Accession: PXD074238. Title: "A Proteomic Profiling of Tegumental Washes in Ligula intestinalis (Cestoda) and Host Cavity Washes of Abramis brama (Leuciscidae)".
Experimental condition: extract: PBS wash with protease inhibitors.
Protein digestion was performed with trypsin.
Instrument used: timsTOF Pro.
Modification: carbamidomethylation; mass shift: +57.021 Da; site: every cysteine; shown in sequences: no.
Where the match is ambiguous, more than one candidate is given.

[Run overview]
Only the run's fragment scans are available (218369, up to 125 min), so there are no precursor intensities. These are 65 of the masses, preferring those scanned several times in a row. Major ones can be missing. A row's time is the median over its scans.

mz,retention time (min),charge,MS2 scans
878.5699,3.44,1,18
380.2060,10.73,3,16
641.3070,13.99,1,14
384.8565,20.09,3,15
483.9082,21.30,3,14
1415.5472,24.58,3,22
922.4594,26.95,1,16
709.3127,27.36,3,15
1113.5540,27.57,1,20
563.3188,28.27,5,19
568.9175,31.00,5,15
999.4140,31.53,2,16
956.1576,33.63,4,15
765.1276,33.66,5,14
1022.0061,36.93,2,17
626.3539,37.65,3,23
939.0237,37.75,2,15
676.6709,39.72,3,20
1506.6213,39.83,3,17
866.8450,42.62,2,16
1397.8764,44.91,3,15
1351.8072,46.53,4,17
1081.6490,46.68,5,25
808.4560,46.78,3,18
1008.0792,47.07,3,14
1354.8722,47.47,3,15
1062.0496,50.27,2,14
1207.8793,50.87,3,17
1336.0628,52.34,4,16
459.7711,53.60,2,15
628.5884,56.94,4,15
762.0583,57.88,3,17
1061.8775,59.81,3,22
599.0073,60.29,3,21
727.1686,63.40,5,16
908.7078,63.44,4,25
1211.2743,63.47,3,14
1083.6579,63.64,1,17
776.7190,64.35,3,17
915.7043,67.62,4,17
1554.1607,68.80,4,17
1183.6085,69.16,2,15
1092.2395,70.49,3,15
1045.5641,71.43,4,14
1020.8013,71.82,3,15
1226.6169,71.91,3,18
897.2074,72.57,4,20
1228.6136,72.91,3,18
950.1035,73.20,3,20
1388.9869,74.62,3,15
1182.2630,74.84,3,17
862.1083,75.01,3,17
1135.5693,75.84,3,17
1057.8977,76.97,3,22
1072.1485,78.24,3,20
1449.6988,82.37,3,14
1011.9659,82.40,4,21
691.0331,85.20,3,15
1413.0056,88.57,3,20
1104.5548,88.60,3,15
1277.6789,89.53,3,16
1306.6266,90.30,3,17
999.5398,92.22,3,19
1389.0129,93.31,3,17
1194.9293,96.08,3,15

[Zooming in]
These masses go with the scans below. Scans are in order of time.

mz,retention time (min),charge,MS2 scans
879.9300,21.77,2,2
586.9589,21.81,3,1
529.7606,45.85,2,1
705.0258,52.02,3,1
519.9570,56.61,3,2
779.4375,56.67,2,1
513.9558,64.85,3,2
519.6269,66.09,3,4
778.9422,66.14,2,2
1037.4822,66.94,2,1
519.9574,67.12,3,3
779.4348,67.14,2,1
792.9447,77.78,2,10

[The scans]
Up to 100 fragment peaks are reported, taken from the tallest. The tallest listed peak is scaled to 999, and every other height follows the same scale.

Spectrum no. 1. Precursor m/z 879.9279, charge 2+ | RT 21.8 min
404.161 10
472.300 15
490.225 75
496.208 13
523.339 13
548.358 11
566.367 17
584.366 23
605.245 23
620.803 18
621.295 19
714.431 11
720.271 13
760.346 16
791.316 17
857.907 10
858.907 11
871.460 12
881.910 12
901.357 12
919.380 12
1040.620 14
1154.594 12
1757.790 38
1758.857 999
Peaks accounted for:
| m/z | ion |
|---|---|
| 490.225 | y4 |
| 605.245 | y5 +D |
| 720.271 | y6 +D |
| 791.316 | y7 +A |
| 919.380 | y8 +Q |
| 584.366 | b5 |
| 1154.594 | b10 |
| 901.357 | y8-H2O |
| 566.367 | b5-H2O |
ID: KIQTLQQQADDAEDR
Conf.: strong

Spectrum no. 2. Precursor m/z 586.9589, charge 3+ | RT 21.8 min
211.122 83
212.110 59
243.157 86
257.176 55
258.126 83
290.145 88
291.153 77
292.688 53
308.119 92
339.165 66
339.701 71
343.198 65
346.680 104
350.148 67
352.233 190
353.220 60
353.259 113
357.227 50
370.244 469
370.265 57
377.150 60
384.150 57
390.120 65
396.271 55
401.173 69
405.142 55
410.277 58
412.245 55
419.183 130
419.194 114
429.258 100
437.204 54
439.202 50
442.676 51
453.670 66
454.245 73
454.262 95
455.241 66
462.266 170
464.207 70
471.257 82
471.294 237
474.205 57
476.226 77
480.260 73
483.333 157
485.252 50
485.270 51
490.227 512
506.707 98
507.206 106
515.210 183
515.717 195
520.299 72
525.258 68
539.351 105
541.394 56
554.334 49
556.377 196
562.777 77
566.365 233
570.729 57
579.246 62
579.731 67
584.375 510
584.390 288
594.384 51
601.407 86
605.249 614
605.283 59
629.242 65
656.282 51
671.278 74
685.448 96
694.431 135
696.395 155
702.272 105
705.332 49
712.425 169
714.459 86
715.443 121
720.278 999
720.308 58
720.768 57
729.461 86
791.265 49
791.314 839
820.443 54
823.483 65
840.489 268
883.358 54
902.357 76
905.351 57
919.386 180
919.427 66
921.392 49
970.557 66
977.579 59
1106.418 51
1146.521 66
Same neutral mass as scan 1, in a different charge state and at about the same time. Shared peaks include scan 1's b5, y4, y5, y6, y7 and y8.
Peaks accounted for:
| m/z | ion |
|---|---|
| 290.145 | y2 +DR |
| 419.194 | y3 +E |
| 490.227 | y4 +A |
| 605.249 | y5 +D |
| 720.278 | y6 +D |
| 791.314 | y7 +A |
| 919.386 | y8 +Q |
| 370.244 | b3 +KIQ |
| 471.294 | b4 +T |
| 584.375 | b5 +L |
| 292.688 | b5++ |
| 712.425 | b6 +Q |
| 840.489 | b7 +Q |
| 520.299 | b9++ +QA |
| 401.173 | y3-H2O |
| 702.272 | y6-H2O |
| 902.357 | y8-NH3 |
| 515.210 | y9-H2O++ |
| 515.717 | y9-NH3++ |
| 579.246 | y10-H2O++ |
| 579.731 | y10-NH3++ |
| 352.233 | b3-H2O |
| 353.220 | b3-NH3 |
| 454.262 | b4-NH3 |
| 566.365 | b5-H2O |
| 694.431 | b6-H2O |
| 823.483 | b7-NH3 |
| 412.245 | b7-NH3++ |
| 556.377 | a5 |
| 343.198 | int(IQT) |
| 471.257 | int(QTLQ) |
ID: KIQTLQQQADDAEDR
Conf.: very strong

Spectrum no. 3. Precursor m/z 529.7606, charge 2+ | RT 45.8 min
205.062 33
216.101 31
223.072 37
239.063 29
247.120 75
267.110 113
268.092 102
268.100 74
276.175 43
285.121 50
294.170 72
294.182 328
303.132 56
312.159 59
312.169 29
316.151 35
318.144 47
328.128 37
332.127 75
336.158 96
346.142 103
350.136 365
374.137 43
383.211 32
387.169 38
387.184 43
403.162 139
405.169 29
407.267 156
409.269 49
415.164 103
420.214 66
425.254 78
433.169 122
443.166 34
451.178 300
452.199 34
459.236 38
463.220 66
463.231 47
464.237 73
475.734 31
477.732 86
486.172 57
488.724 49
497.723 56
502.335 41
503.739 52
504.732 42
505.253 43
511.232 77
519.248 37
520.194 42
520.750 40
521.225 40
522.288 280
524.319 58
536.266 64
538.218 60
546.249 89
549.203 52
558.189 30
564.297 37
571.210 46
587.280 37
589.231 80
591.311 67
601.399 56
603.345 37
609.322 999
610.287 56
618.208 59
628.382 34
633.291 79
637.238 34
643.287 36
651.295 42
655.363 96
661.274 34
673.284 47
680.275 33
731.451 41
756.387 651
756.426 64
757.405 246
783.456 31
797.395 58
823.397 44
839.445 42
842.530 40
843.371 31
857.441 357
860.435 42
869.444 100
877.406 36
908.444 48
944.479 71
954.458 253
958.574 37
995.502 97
Peaks accounted for:
| m/z | ion |
|---|---|
| 294.182 | y2 +FK |
| 522.288 | y4 +EV |
| 609.322 | y5 +S |
| 756.387 | y6 +F |
| 857.441 | y7 +T |
| 944.479 | y8 +S |
| 303.132 | b3 +NST |
| 591.311 | y5-H2O |
| 839.445 | y7-H2O |
| 420.214 | y7-H2O++ |
| 285.121 | b3-H2O |
| 433.169 | b4-NH3 |
| 520.194 | b5-NH3 |
| 520.750 | parent-H2O++ |
| 316.151 | int(SEV) |
| 318.144 | int(STF-H2O) |
| 336.158 | int(STF) |
| 463.220 | int(FSEV) |
ID: NSTFSEVFK
Conf.: very strong

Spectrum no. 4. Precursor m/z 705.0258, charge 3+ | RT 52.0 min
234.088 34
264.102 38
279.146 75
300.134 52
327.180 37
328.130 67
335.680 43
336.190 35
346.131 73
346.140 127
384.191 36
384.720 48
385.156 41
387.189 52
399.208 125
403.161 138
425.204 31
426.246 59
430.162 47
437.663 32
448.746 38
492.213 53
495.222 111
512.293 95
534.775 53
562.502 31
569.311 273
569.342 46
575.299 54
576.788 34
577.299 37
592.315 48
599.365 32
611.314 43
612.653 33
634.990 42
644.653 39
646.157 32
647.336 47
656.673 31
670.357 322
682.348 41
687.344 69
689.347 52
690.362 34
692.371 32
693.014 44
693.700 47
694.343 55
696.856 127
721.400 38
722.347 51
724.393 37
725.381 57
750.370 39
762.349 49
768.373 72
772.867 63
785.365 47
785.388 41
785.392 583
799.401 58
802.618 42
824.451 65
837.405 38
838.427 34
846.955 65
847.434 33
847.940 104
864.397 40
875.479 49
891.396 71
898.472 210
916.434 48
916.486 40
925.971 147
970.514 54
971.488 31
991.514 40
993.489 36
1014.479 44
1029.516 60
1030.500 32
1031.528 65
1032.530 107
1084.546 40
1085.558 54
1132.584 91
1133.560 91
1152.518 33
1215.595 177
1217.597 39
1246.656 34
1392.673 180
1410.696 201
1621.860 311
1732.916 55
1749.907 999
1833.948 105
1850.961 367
Peaks accounted for:
| m/z | ion |
|---|---|
| 399.208 | y3 +HSR |
| 512.293 | y4 +I |
| 569.311 | y5 +G |
| 670.357 | y6 +T |
| 335.680 | y6++ |
| 785.388 | y7 +D |
| 898.472 | y8 +I |
| 1084.546 | y9 +W |
| 1621.860 | y14 |
| 846.955 | y15++ +A |
| 1749.907 | y16 +G |
| 1850.961 | y17 +T |
| 925.971 | y17++ |
| 492.213 | b5 |
| 762.349 | b7 +NR |
| 916.434 | b9 +PG |
| 1029.516 | b10 +I |
| 1215.595 | b11 +W |
| 722.347 | b13++ +ID |
| 772.867 | b14++ +T |
| 768.373 | y7-NH3 |
| 384.191 | y7-H2O++ |
| 838.427 | y15-NH3++ |
| 1732.916 | y16-NH3 |
| 1833.948 | y17-NH3 |
| 346.140 | b3-H2O |
| 403.161 | b4-H2O |
| 387.189 | int(IDTG) |
ID: (+27.99)-FSTGANRPGIWIDTGIHSR
Conf.: weak
Runners-up: (+27.99)-FSTGANRPGIWIDTGLHSR - weak; FS(+27.99)TGANRPGIWIDTGIHSR - very weak

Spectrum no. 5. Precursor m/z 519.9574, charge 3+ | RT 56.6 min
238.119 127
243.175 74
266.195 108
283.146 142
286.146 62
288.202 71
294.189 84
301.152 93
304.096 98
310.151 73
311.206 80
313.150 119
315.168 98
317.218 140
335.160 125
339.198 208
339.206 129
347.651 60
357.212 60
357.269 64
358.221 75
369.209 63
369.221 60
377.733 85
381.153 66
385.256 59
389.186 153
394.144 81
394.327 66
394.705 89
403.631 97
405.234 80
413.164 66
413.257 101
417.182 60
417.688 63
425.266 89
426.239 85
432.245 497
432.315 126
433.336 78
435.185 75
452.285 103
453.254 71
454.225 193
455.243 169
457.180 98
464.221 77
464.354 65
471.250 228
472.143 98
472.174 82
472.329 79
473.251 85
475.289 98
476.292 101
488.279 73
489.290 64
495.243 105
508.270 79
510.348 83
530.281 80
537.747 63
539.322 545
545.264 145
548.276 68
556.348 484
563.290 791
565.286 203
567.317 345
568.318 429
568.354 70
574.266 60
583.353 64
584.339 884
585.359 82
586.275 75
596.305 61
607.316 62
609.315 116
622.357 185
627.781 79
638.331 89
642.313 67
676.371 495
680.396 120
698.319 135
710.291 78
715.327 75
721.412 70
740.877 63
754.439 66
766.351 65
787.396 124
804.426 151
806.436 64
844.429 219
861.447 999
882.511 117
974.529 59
Peaks accounted for:
| m/z | ion |
|---|---|
| 317.218 | y3 +GLK |
| 432.245 | y4 +N(+0.98) |
| 563.290 | y5 +M |
| 676.371 | y6 +L |
| 804.426 | y7 +Q |
| 861.447 | y8 +G |
| 974.529 | y9 +I |
| 357.212 | b3 +KID |
| 471.250 | b4 +N |
| 584.339 | b5 +I |
| 754.439 | b7 +IG |
| 882.511 | b8 +Q |
| 787.396 | y7-NH3 |
| 844.429 | y8-NH3 |
| 339.206 | b3-H2O |
| 454.225 | b4-NH3 |
| 567.317 | b5-NH3 |
| 680.396 | b6-NH3 |
| 369.209 | b7-NH3++ |
| 489.290 | b9-H2O++ |
| 556.348 | a5 |
| 304.096 | int(MN(+0.98)G) |
| 417.182 | int(LMN(+0.98)G) |
ID: KIDNIIGQLMN(+0.98)GLK
Conf.: very strong

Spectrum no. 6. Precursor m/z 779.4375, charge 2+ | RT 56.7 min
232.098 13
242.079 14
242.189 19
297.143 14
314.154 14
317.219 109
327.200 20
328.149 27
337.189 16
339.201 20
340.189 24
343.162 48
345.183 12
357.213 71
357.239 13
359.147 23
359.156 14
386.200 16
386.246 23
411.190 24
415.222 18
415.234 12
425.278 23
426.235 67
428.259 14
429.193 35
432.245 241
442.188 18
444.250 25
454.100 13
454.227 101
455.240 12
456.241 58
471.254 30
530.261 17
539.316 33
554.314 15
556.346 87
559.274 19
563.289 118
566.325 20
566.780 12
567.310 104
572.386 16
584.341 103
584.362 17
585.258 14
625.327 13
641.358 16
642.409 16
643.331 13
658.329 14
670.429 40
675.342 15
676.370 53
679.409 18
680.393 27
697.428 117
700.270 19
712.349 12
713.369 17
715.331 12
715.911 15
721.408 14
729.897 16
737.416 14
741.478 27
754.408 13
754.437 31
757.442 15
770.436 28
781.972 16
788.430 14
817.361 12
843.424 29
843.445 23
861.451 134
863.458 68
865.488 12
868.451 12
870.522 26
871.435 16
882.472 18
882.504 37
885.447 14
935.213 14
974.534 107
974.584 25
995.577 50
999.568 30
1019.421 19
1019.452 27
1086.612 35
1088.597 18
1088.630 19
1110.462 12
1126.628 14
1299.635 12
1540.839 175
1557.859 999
Same neutral mass as scan 5, at another charge and at about the same time. Recurring here: that scan's b7, b8, y3, y4, y5, y6, y8 and y9.
Peaks accounted for:
| m/z | ion |
|---|---|
| 317.219 | y3 +GLK |
| 432.245 | y4 +N(+0.98) |
| 563.289 | y5 +M |
| 676.370 | y6 +L |
| 861.451 | y8 +GQ |
| 974.534 | y9 +I |
| 242.189 | b2 +KI |
| 357.213 | b3 +D |
| 471.254 | b4 +N |
| 584.341 | b5 +I |
| 697.428 | b6 +I |
| 754.437 | b7 +G |
| 882.504 | b8 +Q |
| 1126.628 | b10 +LM |
| 415.222 | y4-NH3 |
| 339.201 | b3-H2O |
| 340.189 | b3-NH3 |
| 454.227 | b4-NH3 |
| 566.325 | b5-H2O |
| 567.310 | b5-NH3 |
| 679.409 | b6-H2O |
| 680.393 | b6-NH3 |
| 737.416 | b7-NH3 |
| 865.488 | b8-NH3 |
| 556.346 | a5 |
| 770.436 | parent-H2O++ |
| 1557.859 | parent |
| 343.162 | int(IDN) |
ID: KIDNIIGQLMN(+0.98)GLK
Conf.: very strong

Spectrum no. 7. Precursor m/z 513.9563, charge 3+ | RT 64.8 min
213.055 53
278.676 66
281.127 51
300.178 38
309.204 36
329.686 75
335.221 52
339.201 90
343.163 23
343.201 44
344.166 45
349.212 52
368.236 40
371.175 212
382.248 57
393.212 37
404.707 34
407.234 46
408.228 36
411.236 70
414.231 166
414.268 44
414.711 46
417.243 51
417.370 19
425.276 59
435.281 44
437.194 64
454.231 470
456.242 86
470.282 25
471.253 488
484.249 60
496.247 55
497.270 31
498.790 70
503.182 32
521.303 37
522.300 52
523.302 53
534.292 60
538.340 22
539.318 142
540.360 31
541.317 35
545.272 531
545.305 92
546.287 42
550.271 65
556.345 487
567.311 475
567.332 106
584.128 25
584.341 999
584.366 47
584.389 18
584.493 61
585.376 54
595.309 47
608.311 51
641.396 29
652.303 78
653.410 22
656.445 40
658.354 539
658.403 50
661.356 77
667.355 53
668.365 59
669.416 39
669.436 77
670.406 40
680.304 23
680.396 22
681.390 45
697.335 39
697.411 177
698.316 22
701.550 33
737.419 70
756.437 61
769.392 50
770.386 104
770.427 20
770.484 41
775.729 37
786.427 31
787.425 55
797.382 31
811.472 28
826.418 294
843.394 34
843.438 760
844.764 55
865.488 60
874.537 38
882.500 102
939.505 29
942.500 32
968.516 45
Compared with scan 5, the neutral mass is about 18.00 Da lighter. Recurring here: that scan's b4, b5 and b8. Moved by the same mass: that scan's y4 to 414.231, y6 to 658.354, y7 to 786.427, y8 to 843.438.
Peaks accounted for:
| m/z | ion |
|---|---|
| 414.231 | y4 |
| 545.272 | y5 +M |
| 658.354 | y6 +L |
| 329.686 | y6++ |
| 786.427 | y7 +Q |
| 843.438 | y8 +G |
| 471.253 | b4 |
| 584.341 | b5 +I |
| 697.411 | b6 +I |
| 349.212 | b6++ |
| 882.500 | b8 +GQ |
| 769.392 | y7-NH3 |
| 826.418 | y8-NH3 |
| 939.505 | y9-NH3 |
| 339.201 | b3-H2O |
| 454.231 | b4-NH3 |
| 567.311 | b5-NH3 |
| 680.396 | b6-NH3 |
| 737.419 | b7-NH3 |
| 865.488 | b8-NH3 |
| 556.345 | a5 |
| 770.427 | parent++ |
| 456.242 | int(IDNI) |
ID: KIDNIIGQLMN(-17.03)GLK
Conf.: moderate

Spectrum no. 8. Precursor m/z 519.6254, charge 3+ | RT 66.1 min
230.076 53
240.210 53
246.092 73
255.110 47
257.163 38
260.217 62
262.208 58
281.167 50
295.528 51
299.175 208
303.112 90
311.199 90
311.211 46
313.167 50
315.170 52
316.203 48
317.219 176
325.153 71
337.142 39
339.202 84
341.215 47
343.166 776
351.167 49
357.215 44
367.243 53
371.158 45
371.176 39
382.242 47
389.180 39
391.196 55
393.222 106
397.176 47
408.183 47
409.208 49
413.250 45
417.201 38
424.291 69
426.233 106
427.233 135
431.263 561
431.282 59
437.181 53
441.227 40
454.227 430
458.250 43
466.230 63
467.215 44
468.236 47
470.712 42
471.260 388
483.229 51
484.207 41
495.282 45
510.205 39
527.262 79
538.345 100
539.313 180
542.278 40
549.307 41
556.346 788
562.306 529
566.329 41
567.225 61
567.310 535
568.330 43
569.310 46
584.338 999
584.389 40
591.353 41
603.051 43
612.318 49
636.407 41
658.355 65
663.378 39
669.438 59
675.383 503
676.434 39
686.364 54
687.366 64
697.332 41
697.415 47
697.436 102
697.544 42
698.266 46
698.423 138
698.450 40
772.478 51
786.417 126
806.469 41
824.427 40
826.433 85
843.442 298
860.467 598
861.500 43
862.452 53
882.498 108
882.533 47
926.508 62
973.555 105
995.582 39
Compared with scan 5, the neutral mass is about 1.00 Da lighter. Shared peaks include that scan's b3, b4, b5, b8 and y3. Moved by the same mass: that scan's y5 to 562.306, y6 to 675.383, y8 to 860.467, y9 to 973.555.
Peaks accounted for:
| m/z | ion |
|---|---|
| 317.219 | y3 +GLK |
| 431.263 | y4 +N |
| 562.306 | y5 +M |
| 675.383 | y6 +L |
| 860.467 | y8 +GQ |
| 973.555 | y9 +I |
| 658.355 | y12++ +DNI |
| 357.215 | b3 +KID |
| 471.260 | b4 +N |
| 584.338 | b5 +I |
| 697.415 | b6 +I |
| 882.498 | b8 +GQ |
| 995.582 | b9 +L |
| 413.250 | y4-H2O |
| 786.417 | y7-NH3 |
| 843.442 | y8-NH3 |
| 339.202 | b3-H2O |
| 454.227 | b4-NH3 |
| 566.329 | b5-H2O |
| 567.310 | b5-NH3 |
| 612.318 | b11-NH3++ |
| 556.346 | a5 |
| 230.076 | int(DN) |
| 246.092 | int(MN) |
| 303.112 | int(MNG) |
ID: KIDNIIGQLMNGLK
Conf.: strong

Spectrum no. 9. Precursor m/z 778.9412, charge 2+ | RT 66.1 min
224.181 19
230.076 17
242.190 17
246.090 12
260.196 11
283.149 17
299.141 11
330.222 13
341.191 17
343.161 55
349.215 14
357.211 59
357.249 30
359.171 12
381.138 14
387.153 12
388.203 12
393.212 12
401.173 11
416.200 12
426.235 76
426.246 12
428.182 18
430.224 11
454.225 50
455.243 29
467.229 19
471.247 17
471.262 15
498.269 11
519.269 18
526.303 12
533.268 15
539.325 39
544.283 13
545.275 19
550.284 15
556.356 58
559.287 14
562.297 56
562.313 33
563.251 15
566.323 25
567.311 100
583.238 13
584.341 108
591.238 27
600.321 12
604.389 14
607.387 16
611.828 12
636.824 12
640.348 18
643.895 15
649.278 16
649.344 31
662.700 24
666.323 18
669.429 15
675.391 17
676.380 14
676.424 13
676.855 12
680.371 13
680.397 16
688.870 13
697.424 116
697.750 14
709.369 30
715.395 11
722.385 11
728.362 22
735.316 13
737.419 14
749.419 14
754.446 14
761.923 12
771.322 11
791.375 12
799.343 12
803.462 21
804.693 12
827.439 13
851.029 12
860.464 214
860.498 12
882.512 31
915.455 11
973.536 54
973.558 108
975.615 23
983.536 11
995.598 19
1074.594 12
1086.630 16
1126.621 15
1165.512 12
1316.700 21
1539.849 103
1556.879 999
Same neutral mass as scan 8, in a different charge state and at about the same time. Shared peaks include that scan's b5, b6, b8, b9, y5, y6, y8 and y9.
Peaks accounted for:
| m/z | ion |
|---|---|
| 260.196 | y2 +LK |
| 562.297 | y5 +MNG |
| 675.391 | y6 +L |
| 860.464 | y8 +GQ |
| 973.558 | y9 +I |
| 1086.630 | y10 +I |
| 242.190 | b2 +KI |
| 357.211 | b3 +D |
| 471.262 | b4 +N |
| 584.341 | b5 +I |
| 697.424 | b6 +I |
| 754.446 | b7 +G |
| 882.512 | b8 +Q |
| 995.598 | b9 +L |
| 1126.621 | b10 +M |
| 649.344 | b12++ +NG |
| 545.275 | y5-NH3 |
| 454.225 | b4-NH3 |
| 566.323 | b5-H2O |
| 567.311 | b5-NH3 |
| 680.397 | b6-NH3 |
| 737.419 | b7-NH3 |
| 611.828 | b11-H2O++ |
| 640.348 | b12-H2O++ |
| 669.429 | a6 |
| 1556.879 | parent |
| 343.161 | int(IDN) |
ID: KIDNIIGQLMNGLK
Conf.: very strong

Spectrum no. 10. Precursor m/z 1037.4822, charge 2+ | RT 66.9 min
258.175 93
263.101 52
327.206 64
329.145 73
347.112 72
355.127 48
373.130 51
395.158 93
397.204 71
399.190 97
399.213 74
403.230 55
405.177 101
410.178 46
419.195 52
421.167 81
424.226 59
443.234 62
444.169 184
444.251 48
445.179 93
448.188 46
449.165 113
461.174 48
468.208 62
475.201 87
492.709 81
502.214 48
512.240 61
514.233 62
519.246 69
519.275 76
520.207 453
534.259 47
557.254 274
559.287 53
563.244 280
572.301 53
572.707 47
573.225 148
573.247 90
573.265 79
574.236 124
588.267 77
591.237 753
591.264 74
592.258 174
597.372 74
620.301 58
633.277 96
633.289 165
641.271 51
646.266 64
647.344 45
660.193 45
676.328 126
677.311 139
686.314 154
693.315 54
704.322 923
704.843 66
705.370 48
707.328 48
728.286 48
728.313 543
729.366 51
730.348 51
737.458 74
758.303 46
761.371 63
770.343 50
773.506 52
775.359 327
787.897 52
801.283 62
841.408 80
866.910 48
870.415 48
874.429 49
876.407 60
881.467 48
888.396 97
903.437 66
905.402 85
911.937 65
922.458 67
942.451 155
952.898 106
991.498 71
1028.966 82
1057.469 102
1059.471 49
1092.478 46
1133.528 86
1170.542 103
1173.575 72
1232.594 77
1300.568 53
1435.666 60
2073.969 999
Peaks accounted for:
| m/z | ion |
|---|---|
| 397.204 | y3 +SYK |
| 512.240 | y4 +D |
| 641.271 | y5 +E |
| 728.313 | y6 +S |
| 841.408 | y7 +L |
| 942.451 | y8 +T |
| 1057.469 | y9 +D |
| 1170.542 | y10 +L |
| 405.177 | b4 |
| 520.207 | b5 +D |
| 591.237 | b6 +A |
| 704.322 | b7 +I |
| 775.359 | b8 +A |
| 677.311 | y12-NH3++ |
| 573.225 | b6-H2O |
| 686.314 | b7-H2O |
| 563.244 | a6 |
| 676.328 | a7 |
| 1028.966 | parent-NH3++ |
| 449.165 | int(AFDD) |
ID: AAFDDAIAELDTLSEDSYK
Conf.: very strong

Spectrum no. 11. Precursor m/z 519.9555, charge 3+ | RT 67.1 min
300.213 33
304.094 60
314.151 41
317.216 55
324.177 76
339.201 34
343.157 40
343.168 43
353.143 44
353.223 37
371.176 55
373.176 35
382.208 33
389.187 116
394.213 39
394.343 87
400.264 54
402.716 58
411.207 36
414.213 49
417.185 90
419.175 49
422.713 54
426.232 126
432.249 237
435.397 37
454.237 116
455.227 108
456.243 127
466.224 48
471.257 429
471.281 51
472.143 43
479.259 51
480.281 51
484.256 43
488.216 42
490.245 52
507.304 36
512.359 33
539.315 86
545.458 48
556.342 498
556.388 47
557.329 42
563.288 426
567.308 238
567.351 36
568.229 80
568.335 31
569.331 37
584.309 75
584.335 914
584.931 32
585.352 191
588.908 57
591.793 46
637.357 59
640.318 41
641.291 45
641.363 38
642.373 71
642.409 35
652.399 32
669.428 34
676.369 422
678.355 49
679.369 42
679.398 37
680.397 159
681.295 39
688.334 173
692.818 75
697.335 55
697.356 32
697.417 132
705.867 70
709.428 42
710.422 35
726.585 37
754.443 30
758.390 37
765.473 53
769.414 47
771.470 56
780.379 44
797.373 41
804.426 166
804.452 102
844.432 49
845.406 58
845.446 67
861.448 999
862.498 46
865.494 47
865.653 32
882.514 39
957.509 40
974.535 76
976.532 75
Same precursor as scan 5, but 11 min later. Recurring here: that scan's b8, y3, y4, y5, y6, y7, y8 and y9.
Peaks accounted for:
| m/z | ion |
|---|---|
| 317.216 | y3 +GLK |
| 432.249 | y4 +N(+0.98) |
| 563.288 | y5 +M |
| 676.369 | y6 +L |
| 804.426 | y7 +Q |
| 402.716 | y7++ |
| 861.448 | y8 +G |
| 974.535 | y9 +I |
| 471.257 | b4 |
| 584.335 | b5 +I |
| 697.417 | b6 +I |
| 754.443 | b7 +G |
| 882.514 | b8 +Q |
| 844.432 | y8-NH3 |
| 422.713 | y8-NH3++ |
| 957.509 | y9-NH3 |
| 479.259 | y9-NH3++ |
| 339.201 | b3-H2O |
| 454.237 | b4-NH3 |
| 567.308 | b5-NH3 |
| 680.397 | b6-NH3 |
| 556.342 | a5 |
| 669.428 | a6 |
| 304.094 | int(MN(+0.98)G) |
| 456.243 | int(IDNI) |
| 488.216 | int(QLMN(+0.98)) |
ID: KIDNIIGQLMN(+0.98)GLK
Conf.: very strong

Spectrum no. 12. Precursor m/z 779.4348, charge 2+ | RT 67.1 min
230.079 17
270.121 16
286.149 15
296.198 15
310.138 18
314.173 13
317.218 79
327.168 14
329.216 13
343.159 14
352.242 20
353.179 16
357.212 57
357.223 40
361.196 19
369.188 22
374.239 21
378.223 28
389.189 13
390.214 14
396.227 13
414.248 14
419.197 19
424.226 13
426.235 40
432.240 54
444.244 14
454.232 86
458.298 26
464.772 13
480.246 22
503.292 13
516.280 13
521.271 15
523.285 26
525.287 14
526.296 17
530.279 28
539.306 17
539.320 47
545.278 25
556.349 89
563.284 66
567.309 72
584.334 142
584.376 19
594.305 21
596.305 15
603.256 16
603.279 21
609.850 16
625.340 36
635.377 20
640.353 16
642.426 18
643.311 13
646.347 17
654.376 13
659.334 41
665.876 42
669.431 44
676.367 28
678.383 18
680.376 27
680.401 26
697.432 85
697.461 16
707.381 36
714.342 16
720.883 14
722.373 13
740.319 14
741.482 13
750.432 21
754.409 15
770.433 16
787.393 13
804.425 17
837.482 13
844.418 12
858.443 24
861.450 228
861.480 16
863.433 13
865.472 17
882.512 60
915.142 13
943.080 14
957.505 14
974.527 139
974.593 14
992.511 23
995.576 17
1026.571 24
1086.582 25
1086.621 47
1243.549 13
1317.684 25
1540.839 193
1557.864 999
Same neutral mass as scan 5, at another charge, but 11 min later. Shared peaks include that scan's b8, y3, y4, y5, y6, y7, y8 and y9.
Peaks accounted for:
| m/z | ion |
|---|---|
| 317.218 | y3 +GLK |
| 432.240 | y4 +N(+0.98) |
| 563.284 | y5 +M |
| 676.367 | y6 +L |
| 804.425 | y7 +Q |
| 861.450 | y8 +G |
| 974.527 | y9 +I |
| 357.212 | b3 +KID |
| 584.334 | b5 +NI |
| 697.432 | b6 +I |
| 882.512 | b8 +GQ |
| 995.576 | b9 +L |
| 659.334 | y6-NH3 |
| 787.393 | y7-NH3 |
| 844.418 | y8-NH3 |
| 957.505 | y9-NH3 |
| 454.232 | b4-NH3 |
| 567.309 | b5-NH3 |
| 680.401 | b6-NH3 |
| 865.472 | b8-NH3 |
| 329.216 | a3 |
| 669.431 | a6 |
| 770.433 | parent-H2O++ |
| 1557.864 | parent |
| 343.159 | int(IDN) |
ID: KIDNIIGQLMN(+0.98)GLK
Conf.: very strong

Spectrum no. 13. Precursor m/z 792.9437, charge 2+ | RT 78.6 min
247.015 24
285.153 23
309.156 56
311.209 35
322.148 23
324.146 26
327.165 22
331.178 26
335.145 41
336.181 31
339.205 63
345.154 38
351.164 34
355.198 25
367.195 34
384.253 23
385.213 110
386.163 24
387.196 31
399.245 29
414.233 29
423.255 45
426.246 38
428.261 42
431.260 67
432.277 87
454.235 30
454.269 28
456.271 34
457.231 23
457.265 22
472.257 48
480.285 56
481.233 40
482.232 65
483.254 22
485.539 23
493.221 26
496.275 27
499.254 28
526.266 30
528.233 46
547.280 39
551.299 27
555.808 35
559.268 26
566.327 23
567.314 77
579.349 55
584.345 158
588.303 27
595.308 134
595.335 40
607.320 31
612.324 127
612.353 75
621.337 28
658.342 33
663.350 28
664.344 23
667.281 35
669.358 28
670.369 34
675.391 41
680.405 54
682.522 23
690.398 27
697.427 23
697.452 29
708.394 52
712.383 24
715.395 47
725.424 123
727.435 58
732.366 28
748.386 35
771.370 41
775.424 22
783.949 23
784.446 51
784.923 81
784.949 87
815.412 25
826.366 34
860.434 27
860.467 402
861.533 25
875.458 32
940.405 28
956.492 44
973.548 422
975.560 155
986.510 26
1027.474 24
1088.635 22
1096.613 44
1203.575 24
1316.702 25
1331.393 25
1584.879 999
Relative to scan 9, this peptide measures about 28.01 Da heavier. Shared peaks include scan 9's y6, y8 and y9. Moved by the same mass, divided by the ion's charge: scan 9's b3 to 385.213, b6 to 725.424, b12++ to 663.350.
Peaks accounted for:
| m/z | ion |
|---|---|
| 431.260 | y4 |
| 675.391 | y6 +LM |
| 860.467 | y8 +GQ |
| 973.548 | y9 +I |
| 385.213 | b3 +K(+27.99)ID |
| 499.254 | b4 +N |
| 612.324 | b5 +I |
| 725.424 | b6 +I |
| 663.350 | b12++ |
| 414.233 | y4-NH3 |
| 367.195 | b3-H2O |
| 481.233 | b4-H2O |
| 482.232 | b4-NH3 |
| 595.308 | b5-NH3 |
| 708.394 | b6-NH3 |
| 584.345 | a5 |
| 697.427 | a6 |
| 783.949 | parent-H2O++ |
| 1584.879 | parent |
ID: K(+27.99)IDNIIGQLMNGLK
Conf.: moderate
Runners-up: (+27.99)-KIDNIIGQLMNGLK - very weak
These differ only in where the modification sits.

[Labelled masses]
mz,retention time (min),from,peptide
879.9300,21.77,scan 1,KIQTLQQQADDAEDR
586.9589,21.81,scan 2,KIQTLQQQADDAEDR
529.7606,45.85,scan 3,NSTFSEVFK
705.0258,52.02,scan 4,(+27.99)-FSTGANRPGIWIDTGIHSR (site uncertain)
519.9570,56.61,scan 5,KIDNIIGQLMN(+0.98)GLK
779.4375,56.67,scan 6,KIDNIIGQLMN(+0.98)GLK
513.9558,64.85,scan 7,KIDNIIGQLMN(-17.03)GLK (uncertain)
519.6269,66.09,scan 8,KIDNIIGQLMNGLK
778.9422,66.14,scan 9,KIDNIIGQLMNGLK
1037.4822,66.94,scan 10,AAFDDAIAELDTLSEDSYK
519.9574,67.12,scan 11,KIDNIIGQLMN(+0.98)GLK
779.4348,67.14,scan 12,KIDNIIGQLMN(+0.98)GLK
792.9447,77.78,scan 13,K(+27.99)IDNIIGQLMNGLK (site uncertain)